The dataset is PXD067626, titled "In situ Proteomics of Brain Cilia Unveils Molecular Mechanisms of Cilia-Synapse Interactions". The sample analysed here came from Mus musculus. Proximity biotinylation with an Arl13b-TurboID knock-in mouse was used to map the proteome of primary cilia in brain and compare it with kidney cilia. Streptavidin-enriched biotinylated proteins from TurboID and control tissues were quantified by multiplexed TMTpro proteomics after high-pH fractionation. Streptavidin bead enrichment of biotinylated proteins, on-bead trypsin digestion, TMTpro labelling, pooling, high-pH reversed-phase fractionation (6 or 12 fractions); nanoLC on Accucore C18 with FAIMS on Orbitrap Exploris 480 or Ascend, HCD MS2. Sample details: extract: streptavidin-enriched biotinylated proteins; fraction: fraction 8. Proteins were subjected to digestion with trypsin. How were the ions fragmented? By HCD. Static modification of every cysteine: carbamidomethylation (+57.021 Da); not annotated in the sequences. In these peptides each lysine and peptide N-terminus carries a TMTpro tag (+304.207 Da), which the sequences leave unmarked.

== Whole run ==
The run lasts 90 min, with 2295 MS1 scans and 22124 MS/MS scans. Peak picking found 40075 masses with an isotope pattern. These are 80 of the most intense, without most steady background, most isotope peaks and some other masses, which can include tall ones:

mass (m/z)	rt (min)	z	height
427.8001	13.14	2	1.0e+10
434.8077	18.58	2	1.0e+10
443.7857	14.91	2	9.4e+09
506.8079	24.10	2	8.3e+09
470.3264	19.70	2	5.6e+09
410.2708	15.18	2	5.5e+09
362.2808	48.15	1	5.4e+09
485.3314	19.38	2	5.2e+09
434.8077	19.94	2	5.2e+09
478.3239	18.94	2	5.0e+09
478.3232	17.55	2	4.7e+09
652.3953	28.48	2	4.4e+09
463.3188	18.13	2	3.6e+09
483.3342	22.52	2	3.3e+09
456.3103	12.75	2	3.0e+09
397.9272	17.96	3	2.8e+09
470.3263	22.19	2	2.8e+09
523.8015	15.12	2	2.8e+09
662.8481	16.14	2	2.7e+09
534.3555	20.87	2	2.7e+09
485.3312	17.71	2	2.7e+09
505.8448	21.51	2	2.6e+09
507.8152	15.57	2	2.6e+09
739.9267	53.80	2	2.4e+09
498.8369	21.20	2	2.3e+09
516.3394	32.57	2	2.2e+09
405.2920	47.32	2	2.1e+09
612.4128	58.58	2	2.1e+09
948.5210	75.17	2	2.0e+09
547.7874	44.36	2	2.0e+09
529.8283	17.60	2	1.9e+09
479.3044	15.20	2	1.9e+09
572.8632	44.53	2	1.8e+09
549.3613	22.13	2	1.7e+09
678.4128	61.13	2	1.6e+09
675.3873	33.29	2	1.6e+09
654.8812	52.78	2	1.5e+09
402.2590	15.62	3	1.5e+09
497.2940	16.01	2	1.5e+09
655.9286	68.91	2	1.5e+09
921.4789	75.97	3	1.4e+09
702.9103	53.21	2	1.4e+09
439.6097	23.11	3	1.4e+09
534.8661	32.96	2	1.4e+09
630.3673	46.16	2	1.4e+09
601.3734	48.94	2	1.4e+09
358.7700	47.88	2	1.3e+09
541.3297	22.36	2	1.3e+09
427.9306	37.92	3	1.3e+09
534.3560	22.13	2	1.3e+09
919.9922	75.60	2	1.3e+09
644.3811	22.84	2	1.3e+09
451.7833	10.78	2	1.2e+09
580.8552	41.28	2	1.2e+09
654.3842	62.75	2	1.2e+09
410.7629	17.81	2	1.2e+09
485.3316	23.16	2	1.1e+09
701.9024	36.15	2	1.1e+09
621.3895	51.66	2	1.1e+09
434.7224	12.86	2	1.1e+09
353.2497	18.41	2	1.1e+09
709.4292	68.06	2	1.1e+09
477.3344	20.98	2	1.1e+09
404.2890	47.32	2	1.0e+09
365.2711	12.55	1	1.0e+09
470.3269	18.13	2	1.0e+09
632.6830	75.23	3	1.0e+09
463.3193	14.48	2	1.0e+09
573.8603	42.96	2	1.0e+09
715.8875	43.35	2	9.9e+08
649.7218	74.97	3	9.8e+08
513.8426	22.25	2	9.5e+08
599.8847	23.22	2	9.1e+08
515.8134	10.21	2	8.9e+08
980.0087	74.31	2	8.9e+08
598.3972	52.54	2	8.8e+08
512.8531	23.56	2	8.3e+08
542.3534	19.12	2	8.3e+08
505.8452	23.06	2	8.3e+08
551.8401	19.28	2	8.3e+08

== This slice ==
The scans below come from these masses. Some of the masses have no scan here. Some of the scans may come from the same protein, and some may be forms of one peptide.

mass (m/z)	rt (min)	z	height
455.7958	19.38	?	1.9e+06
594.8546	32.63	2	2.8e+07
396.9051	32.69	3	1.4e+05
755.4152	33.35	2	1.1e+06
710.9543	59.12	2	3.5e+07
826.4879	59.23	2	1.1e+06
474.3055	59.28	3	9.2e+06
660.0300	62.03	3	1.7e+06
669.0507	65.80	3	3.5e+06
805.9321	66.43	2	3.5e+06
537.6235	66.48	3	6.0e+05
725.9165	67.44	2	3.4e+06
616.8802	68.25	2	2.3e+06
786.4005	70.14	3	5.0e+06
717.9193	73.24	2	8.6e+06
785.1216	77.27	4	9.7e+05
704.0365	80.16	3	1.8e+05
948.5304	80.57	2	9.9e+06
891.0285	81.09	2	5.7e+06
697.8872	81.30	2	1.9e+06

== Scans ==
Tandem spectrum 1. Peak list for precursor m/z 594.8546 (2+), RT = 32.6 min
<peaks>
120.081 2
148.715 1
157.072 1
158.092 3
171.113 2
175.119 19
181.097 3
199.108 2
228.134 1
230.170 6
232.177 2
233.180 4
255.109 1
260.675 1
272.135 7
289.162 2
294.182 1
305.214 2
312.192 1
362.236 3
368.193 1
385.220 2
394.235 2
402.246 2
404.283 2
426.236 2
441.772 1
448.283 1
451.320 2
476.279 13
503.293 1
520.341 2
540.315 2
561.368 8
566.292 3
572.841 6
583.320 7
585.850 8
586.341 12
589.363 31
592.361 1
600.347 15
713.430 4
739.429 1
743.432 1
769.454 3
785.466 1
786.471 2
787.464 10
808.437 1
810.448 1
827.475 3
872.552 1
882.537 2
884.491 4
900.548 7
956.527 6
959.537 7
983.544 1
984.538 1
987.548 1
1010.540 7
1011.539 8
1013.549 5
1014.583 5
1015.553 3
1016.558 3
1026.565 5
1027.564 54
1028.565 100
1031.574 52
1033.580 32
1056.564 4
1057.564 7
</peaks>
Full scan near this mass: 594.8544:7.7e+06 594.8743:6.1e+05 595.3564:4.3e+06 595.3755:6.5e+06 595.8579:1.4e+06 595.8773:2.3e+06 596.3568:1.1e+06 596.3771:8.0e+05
Proposed peptide: GNIPTLNR
Estimated probability: 0.99
Source protein: Acetyl-CoA carboxylase 1 (Acaca, Q5SWU9)
Ions assigned:
- 175.119: y1
- 289.162: y2
- 402.246: y3
- 503.293: y4
- 600.347: y5
- 713.430: y6
- 827.475: y7
- 362.236: b1
- 476.279: b2
- 589.363: b3
- 787.464: b5
- 900.548: b6
- 1014.583: b7
- 158.092: y1-NH3
- 272.135: y2-NH3
- 385.220: y3-NH3
- 583.320: y5-NH3
- 810.448: y7-NH3
- 769.454: b5-H2O
- 882.537: b6-H2O
- 448.283: a2
- 561.368: a3
- 872.552: a6
- 585.850: p-H2O²⁺
- 586.341: p-NH3²⁺
- 294.182: int. IPT-H2O
- 312.192: int. IPT
- 426.236: int. NIPT
- 305.214: cleaved tag

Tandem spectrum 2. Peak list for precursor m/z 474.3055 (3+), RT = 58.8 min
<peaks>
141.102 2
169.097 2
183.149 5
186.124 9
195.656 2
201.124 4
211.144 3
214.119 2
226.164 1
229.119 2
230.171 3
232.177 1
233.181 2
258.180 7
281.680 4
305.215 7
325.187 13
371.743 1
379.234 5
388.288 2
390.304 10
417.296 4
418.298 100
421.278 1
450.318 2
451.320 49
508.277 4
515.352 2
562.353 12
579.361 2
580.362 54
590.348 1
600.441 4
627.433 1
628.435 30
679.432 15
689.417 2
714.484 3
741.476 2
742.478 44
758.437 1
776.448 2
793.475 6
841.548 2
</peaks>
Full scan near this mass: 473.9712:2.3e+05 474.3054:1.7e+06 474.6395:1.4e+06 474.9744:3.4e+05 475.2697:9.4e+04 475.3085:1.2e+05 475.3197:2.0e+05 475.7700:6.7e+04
Proposed peptide: IPLNVEK
Estimated probability: 0.99
Source protein: Acetyl-CoA carboxylase 1 (Acaca, Q5SWU9)
Ions assigned:
- 451.320: y1
- 226.164: y1²⁺
- 580.362: y2
- 679.432: y3
- 793.475: y4
- 418.298: b1
- 515.352: b2
- 628.435: b3
- 742.478: b4
- 841.548: b5
- 562.353: y2-H2O
- 281.680: y2-H2O²⁺
- 776.448: y4-NH3
- 390.304: a1
- 600.441: a3
- 714.484: a4
- 183.149: int. PL-CO
- 186.124: int. NV-CO
- 201.124: int. VE-CO
- 211.144: int. PL
- 214.119: int. NV
- 229.119: int. VE
- 325.187: int. PLN
- 305.215: cleaved tag

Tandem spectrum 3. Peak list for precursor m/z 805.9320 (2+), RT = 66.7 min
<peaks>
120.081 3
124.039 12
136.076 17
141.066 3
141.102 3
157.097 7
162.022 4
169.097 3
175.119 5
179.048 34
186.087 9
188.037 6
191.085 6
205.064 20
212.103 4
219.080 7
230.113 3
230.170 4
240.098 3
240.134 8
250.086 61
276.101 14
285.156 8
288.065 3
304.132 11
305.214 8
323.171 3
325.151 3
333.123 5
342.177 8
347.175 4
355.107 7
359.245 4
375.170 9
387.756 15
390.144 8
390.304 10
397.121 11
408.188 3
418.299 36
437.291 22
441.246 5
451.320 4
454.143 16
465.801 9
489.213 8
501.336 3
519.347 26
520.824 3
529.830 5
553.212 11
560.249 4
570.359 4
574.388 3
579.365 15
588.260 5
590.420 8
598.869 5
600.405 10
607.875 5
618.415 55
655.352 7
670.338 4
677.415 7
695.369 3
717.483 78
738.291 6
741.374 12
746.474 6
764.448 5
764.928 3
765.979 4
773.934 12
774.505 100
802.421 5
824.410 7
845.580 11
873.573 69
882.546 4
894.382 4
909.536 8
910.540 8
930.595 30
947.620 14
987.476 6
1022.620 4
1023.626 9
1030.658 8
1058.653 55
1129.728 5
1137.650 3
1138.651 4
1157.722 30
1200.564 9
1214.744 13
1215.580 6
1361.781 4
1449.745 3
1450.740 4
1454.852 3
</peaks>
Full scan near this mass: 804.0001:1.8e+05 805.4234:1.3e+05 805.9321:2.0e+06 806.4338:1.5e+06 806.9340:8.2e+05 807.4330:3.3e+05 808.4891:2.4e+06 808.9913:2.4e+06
Proposed peptide: ITVVGVGQVGM(+15.99)AC
Estimated probability: 0.99
Source protein: L-lactate dehydrogenase B chain (Ldhb, P16125)
Ions assigned:
- 179.048: y1
- 250.086: y2
- 397.121: y3
- 454.143: y4
- 553.212: y5
- 738.291: y7
- 894.382: y9
- 418.299: b1
- 519.347: b2
- 618.415: b3
- 717.483: b4
- 774.505: b5
- 873.573: b6
- 930.595: b7
- 1058.653: b8
- 1157.722: b9
- 1214.744: b10
- 1361.781: b11
- 333.123: y3-CH4SO
- 390.144: y4-CH4SO
- 489.213: y5-CH4SO
- 501.336: b2-H2O
- 600.405: b3-H2O
- 390.304: a1
- 590.420: a3
- 845.580: a6
- 1030.658: a8
- 1129.728: a9
- 773.934: p-CH4SO²⁺
- 157.097: int. VG
- 186.087: int. GQ
- 191.085: int. M(+15.99)A-CO
- 205.064: int. GM(+15.99)
- 219.080: int. M(+15.99)A
- 276.101: int. GM(+15.99)A
- 285.156: int. VGQ
- 304.132: int. VGM(+15.99)
- 342.177: int. GVGQ
- 375.170: int. VGM(+15.99)A
- 305.214: cleaved tag

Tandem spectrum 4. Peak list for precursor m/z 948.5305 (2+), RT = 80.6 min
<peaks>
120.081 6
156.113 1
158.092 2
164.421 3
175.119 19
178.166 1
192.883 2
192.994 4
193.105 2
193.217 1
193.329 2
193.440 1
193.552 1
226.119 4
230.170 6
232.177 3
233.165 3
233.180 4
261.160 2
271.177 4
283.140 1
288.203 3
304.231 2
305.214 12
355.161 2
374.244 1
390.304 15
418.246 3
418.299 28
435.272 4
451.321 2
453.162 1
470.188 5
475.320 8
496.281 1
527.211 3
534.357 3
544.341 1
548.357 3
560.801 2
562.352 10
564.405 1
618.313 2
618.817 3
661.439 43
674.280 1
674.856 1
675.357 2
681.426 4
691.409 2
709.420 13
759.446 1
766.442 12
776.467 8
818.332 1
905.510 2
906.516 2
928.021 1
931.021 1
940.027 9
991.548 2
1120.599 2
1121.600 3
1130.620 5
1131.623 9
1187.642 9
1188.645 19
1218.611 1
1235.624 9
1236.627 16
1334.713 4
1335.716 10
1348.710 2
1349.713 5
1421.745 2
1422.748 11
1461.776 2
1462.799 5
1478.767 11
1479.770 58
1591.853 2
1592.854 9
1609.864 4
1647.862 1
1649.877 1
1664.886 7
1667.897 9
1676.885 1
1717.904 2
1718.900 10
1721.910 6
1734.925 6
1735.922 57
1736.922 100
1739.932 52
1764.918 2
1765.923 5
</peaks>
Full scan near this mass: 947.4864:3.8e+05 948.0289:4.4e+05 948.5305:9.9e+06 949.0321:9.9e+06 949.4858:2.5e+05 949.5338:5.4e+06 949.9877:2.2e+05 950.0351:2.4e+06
Proposed peptide: IGSFGPQEDLLFLR
Estimated probability: 0.99
Source protein: Acetyl-CoA carboxylase 1 (Acaca, Q5SWU9)
Ions assigned:
- 175.119: y1
- 288.203: y2
- 435.272: y3
- 548.357: y4
- 661.439: y5
- 776.467: y6
- 905.510: y7
- 1130.620: y9
- 1187.642: y10
- 1334.713: y11
- 1421.745: y12
- 1478.767: y13
- 418.299: b1
- 475.320: b2
- 562.352: b3
- 709.420: b4
- 766.442: b5
- 991.548: b7
- 1120.599: b8
- 1235.624: b9
- 1348.710: b10
- 158.092: y1-NH3
- 271.177: y2-NH3
- 418.246: y3-NH3
- 759.446: y6-NH3
- 544.341: b3-H2O
- 691.409: b4-H2O
- 390.304: a1
- 534.357: a3
- 681.426: a4
- 940.027: p-NH3²⁺
- 283.140: int. GPQ
- 355.161: int. PQE
- 374.244: int. LLF
- 470.188: int. PQED
- 120.081: immonium F
- 305.214: cleaved tag
- 906.516: y7 M+1
- 1121.600: b8 M+1

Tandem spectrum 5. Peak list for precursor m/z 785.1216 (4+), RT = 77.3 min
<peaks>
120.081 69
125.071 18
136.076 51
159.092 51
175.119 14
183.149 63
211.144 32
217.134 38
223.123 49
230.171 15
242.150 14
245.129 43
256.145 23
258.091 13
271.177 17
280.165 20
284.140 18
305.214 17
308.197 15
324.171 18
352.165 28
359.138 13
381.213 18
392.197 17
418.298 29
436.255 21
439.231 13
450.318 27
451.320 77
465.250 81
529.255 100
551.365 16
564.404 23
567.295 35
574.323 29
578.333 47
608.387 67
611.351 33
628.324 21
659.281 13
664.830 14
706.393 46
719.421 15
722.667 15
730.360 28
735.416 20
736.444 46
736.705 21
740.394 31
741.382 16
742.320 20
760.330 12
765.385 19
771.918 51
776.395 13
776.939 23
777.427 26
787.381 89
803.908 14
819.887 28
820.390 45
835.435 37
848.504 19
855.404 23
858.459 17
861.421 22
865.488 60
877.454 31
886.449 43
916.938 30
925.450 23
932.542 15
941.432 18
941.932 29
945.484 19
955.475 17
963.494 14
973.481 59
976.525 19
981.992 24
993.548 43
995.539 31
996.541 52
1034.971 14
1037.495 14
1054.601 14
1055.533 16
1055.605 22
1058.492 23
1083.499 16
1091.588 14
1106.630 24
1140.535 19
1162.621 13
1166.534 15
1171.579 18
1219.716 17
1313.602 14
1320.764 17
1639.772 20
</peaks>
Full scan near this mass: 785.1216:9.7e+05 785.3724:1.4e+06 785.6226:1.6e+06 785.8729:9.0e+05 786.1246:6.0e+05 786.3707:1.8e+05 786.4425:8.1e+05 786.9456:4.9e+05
Proposed peptide: MMYGVSPWGDAPIDFENSAHVPCPR
Estimated probability: 0.99
Source protein: Acetyl-CoA carboxylase 1 (Acaca, Q5SWU9)
Ions assigned:
- 175.119: y1
- 529.255: y4
- 628.324: y5
- 765.385: y6
- 1037.495: y9
- 1166.534: y10
- 1313.602: y11
- 819.887: y14²⁺
- 855.404: y15²⁺
- 941.432: y17²⁺
- 436.255: b1
- 567.295: b2
- 730.360: b3
- 787.381: b4
- 886.449: b5
- 973.481: b6
- 955.475: b6-H2O
- 858.459: a5
- 945.484: a6
- 359.138: int. WGD
- 120.081: immonium F
- 136.076: immonium Y
- 159.092: immonium W
- 305.214: cleaved tag
- 820.390: y14²⁺ M+1
- 941.932: y17²⁺ M+1

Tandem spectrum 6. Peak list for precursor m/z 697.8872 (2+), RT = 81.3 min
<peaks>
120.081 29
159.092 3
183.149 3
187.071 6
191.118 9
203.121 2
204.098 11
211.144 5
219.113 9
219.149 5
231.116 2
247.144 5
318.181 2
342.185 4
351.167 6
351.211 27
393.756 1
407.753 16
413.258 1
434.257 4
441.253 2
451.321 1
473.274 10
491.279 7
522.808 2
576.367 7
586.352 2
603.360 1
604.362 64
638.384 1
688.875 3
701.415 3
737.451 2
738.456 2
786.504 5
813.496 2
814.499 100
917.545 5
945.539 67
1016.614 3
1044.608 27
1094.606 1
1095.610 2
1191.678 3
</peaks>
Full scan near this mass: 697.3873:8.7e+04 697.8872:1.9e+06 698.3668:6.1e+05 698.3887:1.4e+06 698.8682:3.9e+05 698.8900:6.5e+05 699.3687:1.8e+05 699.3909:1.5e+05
Proposed peptide: EGLPLMVFAN
Estimated probability: 0.99
Source protein: Acetyl-CoA carboxylase 1 (Acaca, Q5SWU9)
Ions assigned:
- 204.098: y2
- 351.167: y3
- 434.257: b1
- 491.279: b2
- 604.362: b3
- 701.415: b4
- 814.499: b5
- 945.539: b6
- 1044.608: b7
- 1191.678: b8
- 187.071: y2-NH3
- 586.352: b3-H2O
- 576.367: a3
- 786.504: a5
- 917.545: a6
- 1016.614: a7
- 183.149: int. LP-CO
- 191.118: int. FA-CO
- 203.121: int. MV-CO
- 211.144: int. LP
- 219.113: int. FA
- 219.149: int. VF-CO
- 231.116: int. MV
- 247.144: int. VF
- 318.181: int. VFA
- 342.185: int. PLM
- 441.253: int. PLMV
- 120.081: immonium F

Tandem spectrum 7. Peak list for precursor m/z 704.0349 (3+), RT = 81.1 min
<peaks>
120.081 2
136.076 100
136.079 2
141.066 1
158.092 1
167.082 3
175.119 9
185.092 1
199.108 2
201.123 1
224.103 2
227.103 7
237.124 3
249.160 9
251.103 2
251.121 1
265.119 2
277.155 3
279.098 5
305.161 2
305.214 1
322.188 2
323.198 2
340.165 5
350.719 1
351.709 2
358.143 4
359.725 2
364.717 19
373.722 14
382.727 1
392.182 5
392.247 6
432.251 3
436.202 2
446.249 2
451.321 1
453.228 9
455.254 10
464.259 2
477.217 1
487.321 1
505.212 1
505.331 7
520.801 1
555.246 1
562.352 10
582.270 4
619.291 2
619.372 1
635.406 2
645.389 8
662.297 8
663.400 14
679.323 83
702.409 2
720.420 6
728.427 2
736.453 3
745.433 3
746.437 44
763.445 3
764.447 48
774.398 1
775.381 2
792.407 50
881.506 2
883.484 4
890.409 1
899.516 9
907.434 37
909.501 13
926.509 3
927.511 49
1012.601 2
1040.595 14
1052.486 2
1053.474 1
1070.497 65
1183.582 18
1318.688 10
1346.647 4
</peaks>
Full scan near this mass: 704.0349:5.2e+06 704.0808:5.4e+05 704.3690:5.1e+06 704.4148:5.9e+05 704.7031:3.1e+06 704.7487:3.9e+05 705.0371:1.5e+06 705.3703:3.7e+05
Proposed peptide: SLGTTYIYDIPEMFR
Estimated probability: 0.99
Source protein: Acetyl-CoA carboxylase 1 (Acaca, Q5SWU9)
Ions assigned:
- 175.119: y1
- 322.188: y2
- 453.228: y3
- 582.270: y4
- 679.323: y5
- 340.165: y5²⁺
- 792.407: y6
- 907.434: y7
- 1070.497: y8
- 1183.582: y9
- 1346.647: y10
- 392.247: b1
- 505.331: b2
- 562.352: b3
- 663.400: b4
- 764.447: b5
- 927.511: b6
- 1040.595: b7
- 1318.688: b9
- 158.092: y1-NH3
- 305.161: y2-NH3
- 436.202: y3-NH3
- 662.297: y5-NH3
- 774.398: y6-H2O
- 775.381: y6-NH3
- 890.409: y7-NH3
- 1052.486: y8-H2O
- 1053.474: y8-NH3
- 487.321: b2-H2O
- 645.389: b4-H2O
- 746.437: b5-H2O
- 909.501: b6-H2O
- 635.406: a4
- 736.453: a5
- 899.516: a6
- 1012.601: a7
- 199.108: int. PE-CO
- 227.103: int. PE
- 237.124: int. TY-CO
- 249.160: int. YI-CO
- 251.103: int. YD-CO
- 265.119: int. TY
- 277.155: int. YI
- 279.098: int. YD
- 358.143: int. PEM
- 392.182: int. IYD
- 505.212: int. PEMF
- 555.246: int. YIYD
- 120.081: immonium F
- 136.076: immonium Y
- 305.214: cleaved tag

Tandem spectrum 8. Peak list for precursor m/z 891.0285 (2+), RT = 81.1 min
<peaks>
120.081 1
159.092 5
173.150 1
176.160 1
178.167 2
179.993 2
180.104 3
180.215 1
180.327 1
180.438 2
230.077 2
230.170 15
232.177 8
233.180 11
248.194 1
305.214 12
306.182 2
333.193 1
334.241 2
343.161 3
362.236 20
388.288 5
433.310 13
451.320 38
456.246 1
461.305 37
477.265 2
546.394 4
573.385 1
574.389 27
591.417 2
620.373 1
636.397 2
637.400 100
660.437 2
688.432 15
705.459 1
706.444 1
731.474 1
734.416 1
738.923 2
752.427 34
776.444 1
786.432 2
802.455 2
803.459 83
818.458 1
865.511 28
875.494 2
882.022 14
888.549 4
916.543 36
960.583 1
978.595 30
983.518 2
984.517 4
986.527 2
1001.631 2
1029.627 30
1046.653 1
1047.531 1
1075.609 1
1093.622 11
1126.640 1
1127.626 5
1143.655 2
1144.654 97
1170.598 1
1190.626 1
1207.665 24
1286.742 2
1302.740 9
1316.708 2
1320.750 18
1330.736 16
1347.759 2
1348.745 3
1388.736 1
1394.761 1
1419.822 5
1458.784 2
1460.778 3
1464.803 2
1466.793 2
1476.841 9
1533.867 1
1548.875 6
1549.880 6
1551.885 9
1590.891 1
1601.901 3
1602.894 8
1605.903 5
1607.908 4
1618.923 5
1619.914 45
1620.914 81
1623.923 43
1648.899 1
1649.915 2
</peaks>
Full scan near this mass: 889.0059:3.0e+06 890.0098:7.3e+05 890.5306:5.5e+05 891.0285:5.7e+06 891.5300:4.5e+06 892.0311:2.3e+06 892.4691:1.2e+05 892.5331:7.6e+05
Proposed peptide: GVINDILDWK
Estimated probability: 0.99
Source protein: Acetyl-CoA carboxylase 1 (Acaca, Q5SWU9)
Ions assigned:
- 451.320: y1
- 637.400: y2
- 752.427: y3
- 865.511: y4
- 978.595: y5
- 1093.622: y6
- 1207.665: y7
- 1320.750: y8
- 1419.822: y9
- 362.236: b1
- 461.305: b2
- 574.389: b3
- 688.432: b4
- 803.459: b5
- 916.543: b6
- 1029.627: b7
- 1144.654: b8
- 1330.736: b9
- 620.373: y2-NH3
- 734.416: y3-H2O
- 960.583: y5-H2O
- 1075.609: y6-H2O
- 1302.740: y8-H2O
- 786.432: b5-NH3
- 1126.640: b8-H2O
- 1127.626: b8-NH3
- 334.241: a1
- 433.310: a2
- 546.394: a3
- 660.437: a4
- 888.549: a6
- 1001.631: a7
- 882.022: p-H2O²⁺
- 230.077: int. ND
- 343.161: int. IND
- 456.246: int. INDI
- 159.092: immonium W
- 305.214: cleaved tag

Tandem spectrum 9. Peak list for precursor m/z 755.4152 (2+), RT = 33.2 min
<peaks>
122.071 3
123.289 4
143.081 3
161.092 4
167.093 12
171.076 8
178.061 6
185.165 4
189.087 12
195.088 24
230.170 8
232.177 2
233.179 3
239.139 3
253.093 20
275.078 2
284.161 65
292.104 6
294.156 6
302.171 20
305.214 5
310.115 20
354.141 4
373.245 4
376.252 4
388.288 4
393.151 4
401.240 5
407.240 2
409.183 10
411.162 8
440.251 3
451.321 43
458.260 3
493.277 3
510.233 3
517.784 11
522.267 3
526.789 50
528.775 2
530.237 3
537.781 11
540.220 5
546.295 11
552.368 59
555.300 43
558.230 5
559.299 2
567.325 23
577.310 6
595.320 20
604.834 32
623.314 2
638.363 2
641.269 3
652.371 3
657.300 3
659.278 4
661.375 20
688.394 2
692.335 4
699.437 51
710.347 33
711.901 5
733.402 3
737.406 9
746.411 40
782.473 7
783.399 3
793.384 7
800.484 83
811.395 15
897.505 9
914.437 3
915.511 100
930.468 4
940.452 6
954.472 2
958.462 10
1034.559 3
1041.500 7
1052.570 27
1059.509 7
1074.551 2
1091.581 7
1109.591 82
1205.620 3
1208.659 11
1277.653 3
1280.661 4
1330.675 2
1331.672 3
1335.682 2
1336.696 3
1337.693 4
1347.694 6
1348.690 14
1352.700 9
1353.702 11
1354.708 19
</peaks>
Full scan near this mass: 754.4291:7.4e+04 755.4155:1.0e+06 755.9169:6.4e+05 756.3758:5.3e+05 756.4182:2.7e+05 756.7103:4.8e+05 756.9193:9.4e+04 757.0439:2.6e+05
Proposed peptide: no confident match

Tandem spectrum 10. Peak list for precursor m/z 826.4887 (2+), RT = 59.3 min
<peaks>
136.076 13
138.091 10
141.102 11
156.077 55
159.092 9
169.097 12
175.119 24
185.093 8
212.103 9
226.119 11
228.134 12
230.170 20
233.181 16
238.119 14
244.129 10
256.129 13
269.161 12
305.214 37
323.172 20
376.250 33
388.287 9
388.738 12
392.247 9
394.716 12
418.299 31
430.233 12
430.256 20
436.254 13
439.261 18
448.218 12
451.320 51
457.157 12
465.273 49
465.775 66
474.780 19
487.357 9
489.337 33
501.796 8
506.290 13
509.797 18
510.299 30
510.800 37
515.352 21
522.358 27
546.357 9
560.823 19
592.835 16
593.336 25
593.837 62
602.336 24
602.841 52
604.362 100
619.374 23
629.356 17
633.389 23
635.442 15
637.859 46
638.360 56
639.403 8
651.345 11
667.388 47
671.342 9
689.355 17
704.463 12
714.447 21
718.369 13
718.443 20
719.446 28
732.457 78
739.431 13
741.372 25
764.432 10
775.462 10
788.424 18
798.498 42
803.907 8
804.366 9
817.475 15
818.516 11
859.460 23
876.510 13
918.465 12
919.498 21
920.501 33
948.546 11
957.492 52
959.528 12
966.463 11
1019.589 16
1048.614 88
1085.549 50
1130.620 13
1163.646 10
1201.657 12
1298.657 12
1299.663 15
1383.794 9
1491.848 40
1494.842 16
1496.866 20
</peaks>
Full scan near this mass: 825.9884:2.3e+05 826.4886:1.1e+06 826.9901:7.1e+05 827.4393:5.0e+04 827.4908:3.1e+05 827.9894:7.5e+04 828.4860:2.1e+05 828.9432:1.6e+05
Proposed peptide: ALDPGCVIAK
Estimated probability: 0.99
Source protein: Acetyl-CoA carboxylase 1 (Acaca, Q5SWU9)
Ions assigned:
- 451.320: y1
- 522.358: y2
- 635.442: y3
- 1048.614: y7
- 1163.646: y8
- 376.250: b1
- 489.337: b2
- 604.362: b3
- 918.465: b6
- 1130.620: b8
- 1201.657: b9
- 439.261: y5-NH3²⁺
- 305.214: cleaved tag

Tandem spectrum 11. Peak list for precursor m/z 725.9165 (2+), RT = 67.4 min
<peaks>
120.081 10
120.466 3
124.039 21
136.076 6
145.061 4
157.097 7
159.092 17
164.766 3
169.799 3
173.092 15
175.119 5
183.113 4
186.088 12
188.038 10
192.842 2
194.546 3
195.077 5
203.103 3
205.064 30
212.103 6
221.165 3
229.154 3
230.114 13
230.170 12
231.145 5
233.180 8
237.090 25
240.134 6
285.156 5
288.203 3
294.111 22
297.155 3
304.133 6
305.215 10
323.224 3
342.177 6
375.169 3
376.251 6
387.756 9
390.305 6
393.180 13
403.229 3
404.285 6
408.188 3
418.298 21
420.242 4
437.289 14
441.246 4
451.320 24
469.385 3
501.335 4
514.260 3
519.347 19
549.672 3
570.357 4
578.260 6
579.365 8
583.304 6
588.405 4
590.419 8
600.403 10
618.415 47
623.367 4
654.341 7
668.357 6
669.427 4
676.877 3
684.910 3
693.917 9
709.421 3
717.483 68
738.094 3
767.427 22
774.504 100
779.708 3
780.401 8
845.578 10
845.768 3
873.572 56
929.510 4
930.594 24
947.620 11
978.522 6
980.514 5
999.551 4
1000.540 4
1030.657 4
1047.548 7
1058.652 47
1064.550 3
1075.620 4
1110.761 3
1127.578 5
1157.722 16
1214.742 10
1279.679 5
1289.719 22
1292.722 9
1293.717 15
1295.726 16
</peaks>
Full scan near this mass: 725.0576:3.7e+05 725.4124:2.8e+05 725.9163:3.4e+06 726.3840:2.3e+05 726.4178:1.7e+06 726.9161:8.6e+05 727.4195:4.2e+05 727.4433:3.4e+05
Against scan 3, the neutral mass is about 160.03 Da lighter. Shared peaks include that scan's b3, b4, b5, b6, b7, b8, b9 and b10. Shifted by that mass: scan 3's y3 to 237.090 (y2 here), y4 to 294.111 (y3 here), y5 to 393.180 (y4 here), y7 to 578.260 (y6 here).
Proposed peptide: ITVVGVGQVGM(+15.99)A
Estimated probability: 0.99
Source protein: L-lactate dehydrogenase B chain (Ldhb, P16125)
Ions assigned:
- 237.090: y2
- 294.111: y3
- 393.180: y4
- 578.260: y6
- 418.298: b1
- 519.347: b2
- 618.415: b3
- 717.483: b4
- 774.504: b5
- 873.572: b6
- 930.594: b7
- 1058.652: b8
- 1157.722: b9
- 1214.742: b10
- 173.092: y2-CH4SO
- 230.114: y3-CH4SO
- 375.169: y4-H2O
- 514.260: y6-CH4SO
- 501.335: b2-H2O
- 600.403: b3-H2O
- 390.305: a1
- 590.419: a3
- 845.578: a6
- 1030.657: a8
- 693.917: p-CH4SO²⁺
- 157.097: int. VG
- 186.088: int. GQ
- 205.064: int. GM(+15.99)
- 285.156: int. VGQ
- 304.133: int. VGM(+15.99)
- 342.177: int. GVGQ
- 305.215: cleaved tag

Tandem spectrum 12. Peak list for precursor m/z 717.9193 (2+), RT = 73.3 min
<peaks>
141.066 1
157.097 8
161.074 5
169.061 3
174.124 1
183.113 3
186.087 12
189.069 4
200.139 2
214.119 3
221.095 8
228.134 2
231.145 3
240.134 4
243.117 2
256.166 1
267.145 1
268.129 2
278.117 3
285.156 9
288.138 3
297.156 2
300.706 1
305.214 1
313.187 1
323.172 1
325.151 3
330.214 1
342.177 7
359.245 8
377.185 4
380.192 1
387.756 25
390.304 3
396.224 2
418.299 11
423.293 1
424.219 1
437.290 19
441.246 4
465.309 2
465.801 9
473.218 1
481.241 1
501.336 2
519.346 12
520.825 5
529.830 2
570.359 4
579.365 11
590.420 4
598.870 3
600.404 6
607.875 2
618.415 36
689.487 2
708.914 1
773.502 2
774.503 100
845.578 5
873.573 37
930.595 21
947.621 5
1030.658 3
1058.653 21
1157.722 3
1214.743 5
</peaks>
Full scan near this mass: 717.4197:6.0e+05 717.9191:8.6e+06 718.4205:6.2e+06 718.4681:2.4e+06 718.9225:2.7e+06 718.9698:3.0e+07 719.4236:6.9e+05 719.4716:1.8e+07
Compared with scan 11, this peptide measures about 15.99 Da lighter. The peaks in common include scan 11's b2, b3, b5, b6, b7, b8, b9 and b10. Moved by the same mass: scan 11's y2 to 221.095, y3 to 278.117, y4 to 377.185.
Proposed peptide: ITVVGVGQVGMA
Estimated probability: 0.99
Source protein: L-lactate dehydrogenase B chain (Ldhb, P16125)
Ions assigned:
- 221.095: y2
- 278.117: y3
- 377.185: y4
- 418.299: b1
- 519.346: b2
- 618.415: b3
- 774.503: b5
- 873.573: b6
- 930.595: b7
- 1058.653: b8
- 1157.722: b9
- 1214.743: b10
- 501.336: b2-H2O
- 600.404: b3-H2O
- 390.304: a1
- 590.420: a3
- 845.578: a6
- 1030.658: a8
- 708.914: p-H2O²⁺
- 157.097: int. VG
- 161.074: int. GM-CO
- 186.087: int. GQ
- 189.069: int. GM
- 200.139: int. QV-CO
- 214.119: int. GVG
- 228.134: int. QV
- 256.166: int. VVG
- 285.156: int. VGQ
- 288.138: int. VGM
- 313.187: int. VGVG
- 342.177: int. GVGQ
- 305.214: cleaved tag

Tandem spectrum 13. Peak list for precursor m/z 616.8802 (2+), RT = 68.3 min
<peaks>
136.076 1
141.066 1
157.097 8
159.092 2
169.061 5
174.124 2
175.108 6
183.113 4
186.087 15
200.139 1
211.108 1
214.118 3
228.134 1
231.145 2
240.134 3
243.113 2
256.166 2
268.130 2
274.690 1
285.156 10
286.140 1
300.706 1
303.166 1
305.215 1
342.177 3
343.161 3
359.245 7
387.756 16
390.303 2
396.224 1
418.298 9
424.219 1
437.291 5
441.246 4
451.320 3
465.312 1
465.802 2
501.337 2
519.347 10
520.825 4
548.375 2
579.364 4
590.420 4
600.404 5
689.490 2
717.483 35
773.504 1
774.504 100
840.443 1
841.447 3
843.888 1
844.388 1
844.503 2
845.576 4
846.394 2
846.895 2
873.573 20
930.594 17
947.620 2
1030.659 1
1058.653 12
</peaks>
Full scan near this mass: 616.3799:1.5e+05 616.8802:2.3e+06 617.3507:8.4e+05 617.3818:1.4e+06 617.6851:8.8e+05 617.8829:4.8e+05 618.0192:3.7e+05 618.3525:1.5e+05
Relative to scan 12, the neutral mass is about 202.08 Da lighter. The peaks in common include that scan's b1, b2, b5, b6, b7 and b8. Moved by the same mass: that scan's y4 to 175.108 (y2 here).
Proposed peptide: ITVVGVGQVG
Estimated probability: 0.99
Source protein: L-lactate dehydrogenase B chain (Ldhb, P16125)
Ions assigned:
- 175.108: y2
- 303.166: y3
- 418.298: b1
- 519.347: b2
- 717.483: b4
- 774.504: b5
- 873.573: b6
- 930.594: b7
- 1058.653: b8
- 157.097: y2-H2O
- 285.156: y3-H2O
- 286.140: y3-NH3
- 342.177: y4-H2O
- 343.161: y4-NH3
- 501.337: b2-H2O
- 600.404: b3-H2O
- 390.303: a1
- 590.420: a3
- 689.490: a4
- 845.576: a6
- 1030.659: a8
- 186.087: int. GQ
- 200.139: int. QV-CO
- 214.118: int. GVG
- 228.134: int. QV
- 256.166: int. VVG
- 305.215: cleaved tag

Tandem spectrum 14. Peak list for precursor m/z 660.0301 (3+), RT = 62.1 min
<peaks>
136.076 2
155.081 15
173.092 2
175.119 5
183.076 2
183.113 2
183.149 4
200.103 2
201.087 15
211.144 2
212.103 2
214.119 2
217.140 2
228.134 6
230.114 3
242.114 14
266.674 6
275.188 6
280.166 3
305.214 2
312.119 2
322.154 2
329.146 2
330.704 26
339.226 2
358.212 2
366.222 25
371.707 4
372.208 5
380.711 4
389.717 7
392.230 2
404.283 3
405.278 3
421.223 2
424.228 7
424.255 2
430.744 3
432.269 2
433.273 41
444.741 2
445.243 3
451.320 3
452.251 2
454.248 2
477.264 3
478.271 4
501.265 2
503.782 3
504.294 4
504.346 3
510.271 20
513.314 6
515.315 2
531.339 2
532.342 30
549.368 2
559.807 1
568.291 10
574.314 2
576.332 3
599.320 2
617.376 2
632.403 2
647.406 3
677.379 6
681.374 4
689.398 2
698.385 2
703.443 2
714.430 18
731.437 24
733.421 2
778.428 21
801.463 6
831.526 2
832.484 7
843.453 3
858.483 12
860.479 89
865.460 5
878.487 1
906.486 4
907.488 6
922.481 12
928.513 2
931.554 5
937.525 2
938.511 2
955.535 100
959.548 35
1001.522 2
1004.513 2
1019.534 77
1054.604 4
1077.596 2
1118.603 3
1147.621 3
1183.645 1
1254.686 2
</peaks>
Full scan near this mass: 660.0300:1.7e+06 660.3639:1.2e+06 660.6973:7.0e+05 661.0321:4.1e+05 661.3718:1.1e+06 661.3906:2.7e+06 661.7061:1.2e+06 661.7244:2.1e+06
Proposed peptide: QVQAEVPGSPIFVM(+15.99)R
Estimated probability: 0.99
Source protein: Acetyl-CoA carboxylase 1 (Acaca, Q5SWU9)
Ions assigned:
- 175.119: y1
- 322.154: y2
- 421.223: y3
- 568.291: y4
- 681.374: y5
- 778.428: y6
- 389.717: y6²⁺
- 865.460: y7
- 922.481: y8
- 1019.534: y9
- 510.271: y9²⁺
- 1118.603: y10
- 559.807: y10²⁺
- 433.273: b1
- 532.342: b2
- 731.437: b4
- 860.479: b5
- 959.548: b6
- 504.294: y4-CH4SO
- 617.376: y5-CH4SO
- 714.430: y6-CH4SO
- 801.463: y7-CH4SO
- 424.228: y7-H2O²⁺
- 858.483: y8-CH4SO
- 955.535: y9-CH4SO
- 1001.522: y9-H2O
- 478.271: y9-CH4SO²⁺
- 501.265: y9-H2O²⁺
- 1054.604: y10-CH4SO
- 1183.645: y11-CH4SO
- 1254.686: y12-CH4SO
- 515.315: b2-NH3
- 843.453: b5-NH3
- 405.278: a1
- 504.346: a2
- 632.403: a3
- 703.443: a4
- 832.484: a5
- 931.554: a6
- 155.081: int. PG
- 173.092: int. AE-CO
- 183.076: int. AE-H2O
- 183.149: int. PI-CO
- 200.103: int. QA
- 201.087: int. AE
- 211.144: int. PI
- 228.134: int. VQ
- 242.114: int. PGS
- 329.146: int. QAE
- 358.212: int. PIF
- 445.243: int. SPIF
- 452.251: int. PGSPI
- 599.320: int. PGSPIF
- 305.214: cleaved tag

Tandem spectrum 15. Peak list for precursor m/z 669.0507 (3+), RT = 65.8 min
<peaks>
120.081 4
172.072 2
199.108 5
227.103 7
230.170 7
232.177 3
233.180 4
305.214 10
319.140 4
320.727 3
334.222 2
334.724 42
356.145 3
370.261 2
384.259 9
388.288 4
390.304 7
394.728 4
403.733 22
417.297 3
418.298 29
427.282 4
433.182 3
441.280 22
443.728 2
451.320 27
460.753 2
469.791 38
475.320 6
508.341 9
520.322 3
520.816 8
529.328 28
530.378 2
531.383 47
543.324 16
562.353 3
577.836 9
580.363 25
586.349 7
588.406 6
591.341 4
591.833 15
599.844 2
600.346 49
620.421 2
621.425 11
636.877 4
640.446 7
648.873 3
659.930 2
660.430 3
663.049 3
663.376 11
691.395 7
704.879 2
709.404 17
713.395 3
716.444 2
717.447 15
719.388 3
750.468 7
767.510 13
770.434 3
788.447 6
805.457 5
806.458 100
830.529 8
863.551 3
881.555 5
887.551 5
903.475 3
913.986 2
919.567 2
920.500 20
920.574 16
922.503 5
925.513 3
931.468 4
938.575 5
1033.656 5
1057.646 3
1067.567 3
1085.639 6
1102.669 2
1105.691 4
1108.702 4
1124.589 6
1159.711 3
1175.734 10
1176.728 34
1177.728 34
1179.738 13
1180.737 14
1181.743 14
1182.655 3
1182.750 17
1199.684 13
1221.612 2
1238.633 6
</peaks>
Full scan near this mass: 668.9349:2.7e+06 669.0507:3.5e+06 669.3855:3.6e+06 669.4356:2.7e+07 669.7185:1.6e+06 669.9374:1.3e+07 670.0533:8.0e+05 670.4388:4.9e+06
Proposed peptide: ILHVNGFNPEEK
Estimated probability: 0.99
Source protein: Guanine nucleotide-binding protein G(olf) subunit alpha (Gnal, Q8CGK7)
Ions assigned:
- 451.320: y1
- 580.363: y2
- 709.404: y3
- 806.458: y4
- 403.733: y4²⁺
- 920.500: y5
- 460.753: y5²⁺
- 1067.567: y6
- 1124.589: y7
- 1238.633: y8
- 418.298: b1
- 531.383: b2
- 334.724: b3²⁺
- 767.510: b4
- 384.259: b4²⁺
- 881.555: b5
- 441.280: b5²⁺
- 938.575: b6
- 469.791: b6²⁺
- 1085.639: b7
- 543.324: b7²⁺
- 1199.684: b8
- 600.346: b8²⁺
- 648.873: b9²⁺
- 713.395: b10²⁺
- 562.353: y2-H2O
- 691.395: y3-H2O
- 788.447: y4-H2O
- 394.728: y4-H2O²⁺
- 903.475: y5-NH3
- 1221.612: y8-NH3
- 1182.655: b8-NH3
- 591.341: b8-H2O²⁺
- 591.833: b8-NH3²⁺
- 704.879: b10-NH3²⁺
- 390.304: a1
- 640.446: a3
- 1057.646: a7
- 663.049: p-H2O³⁺
- 663.376: p-NH3³⁺
- 172.072: int. NG
- 199.108: int. PE-CO
- 227.103: int. PE
- 319.140: int. NGF
- 356.145: int. PEE
- 433.182: int. NGFN
- 120.081: immonium F
- 305.214: cleaved tag

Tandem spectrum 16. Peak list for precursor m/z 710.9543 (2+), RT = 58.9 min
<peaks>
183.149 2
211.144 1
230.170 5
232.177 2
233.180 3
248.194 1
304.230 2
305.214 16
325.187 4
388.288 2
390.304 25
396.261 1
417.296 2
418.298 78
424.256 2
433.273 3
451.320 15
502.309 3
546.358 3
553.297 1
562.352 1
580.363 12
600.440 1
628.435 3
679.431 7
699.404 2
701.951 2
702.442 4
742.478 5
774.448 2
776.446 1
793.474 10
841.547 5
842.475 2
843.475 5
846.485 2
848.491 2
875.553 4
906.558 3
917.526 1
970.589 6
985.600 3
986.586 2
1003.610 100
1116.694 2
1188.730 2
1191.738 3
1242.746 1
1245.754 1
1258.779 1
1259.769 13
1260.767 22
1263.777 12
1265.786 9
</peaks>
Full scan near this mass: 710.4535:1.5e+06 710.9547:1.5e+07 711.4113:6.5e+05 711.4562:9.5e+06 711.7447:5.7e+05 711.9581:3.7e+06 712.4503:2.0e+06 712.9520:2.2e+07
The same neutral mass as scan 2, in a different charge state and at about the same time. Shared peaks include that scan's b1, b3, b4, b5, y1, y2, y3 and y4.
Proposed peptide: IPLNVEK
Estimated probability: 0.98
Source protein: Acetyl-CoA carboxylase 1 (Acaca, Q5SWU9)
Ions assigned:
- 451.320: y1
- 580.363: y2
- 679.431: y3
- 793.474: y4
- 906.558: y5
- 1003.610: y6
- 502.309: y6²⁺
- 418.298: b1
- 628.435: b3
- 742.478: b4
- 841.547: b5
- 970.589: b6
- 562.352: y2-H2O
- 776.446: y4-NH3
- 985.600: y6-H2O
- 986.586: y6-NH3
- 390.304: a1
- 600.440: a3
- 701.951: p-H2O²⁺
- 702.442: p-NH3²⁺
- 183.149: int. PL-CO
- 211.144: int. PL
- 325.187: int. PLN
- 424.256: int. PLNV
- 553.297: int. PLNVE
- 305.214: cleaved tag

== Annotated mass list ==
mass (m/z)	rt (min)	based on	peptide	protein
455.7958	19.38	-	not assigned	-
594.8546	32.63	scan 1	GNIPTLNR	Acaca
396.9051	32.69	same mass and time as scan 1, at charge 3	GNIPTLNR	Acaca
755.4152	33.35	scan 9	not assigned	-
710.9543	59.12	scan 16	IPLNVEK	Acaca
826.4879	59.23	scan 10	ALDPGCVIAK	Acaca
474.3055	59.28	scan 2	IPLNVEK	Acaca
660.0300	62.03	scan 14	QVQAEVPGSPIFVM(+15.99)R	Acaca
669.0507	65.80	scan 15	ILHVNGFNPEEK	Gnal
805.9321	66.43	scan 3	ITVVGVGQVGM(+15.99)AC	Ldhb
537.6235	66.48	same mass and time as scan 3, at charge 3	ITVVGVGQVGM(+15.99)AC	Ldhb
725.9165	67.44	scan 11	ITVVGVGQVGM(+15.99)A	Ldhb
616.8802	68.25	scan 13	ITVVGVGQVG	Ldhb
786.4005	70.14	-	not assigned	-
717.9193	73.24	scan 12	ITVVGVGQVGMA	Ldhb
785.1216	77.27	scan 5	MMYGVSPWGDAPIDFENSAHVPCPR	Acaca
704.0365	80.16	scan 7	SLGTTYIYDIPEMFR	Acaca
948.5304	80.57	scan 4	IGSFGPQEDLLFLR	Acaca
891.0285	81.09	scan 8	GVINDILDWK	Acaca
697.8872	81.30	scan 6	EGLPLMVFAN	Acaca

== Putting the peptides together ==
- Scans 1, 2, 4, 5, 6, 7, 8, 10, 14 and 16: 9 peptides of Acetyl-CoA carboxylase 1 (Acaca, Q5SWU9). These scans cover residues 335-349, 477-501, 807-816, 909-915, 1191-1198, 1591-1605, 1687-1700, 2035-2044 and 2199-2208 of its 2345 residues.
- Scans 3, 11, 12 and 13: 3 peptides of L-lactate dehydrogenase B chain (Ldhb, P16125). These scans cover residues 24-36 of its 334 residues.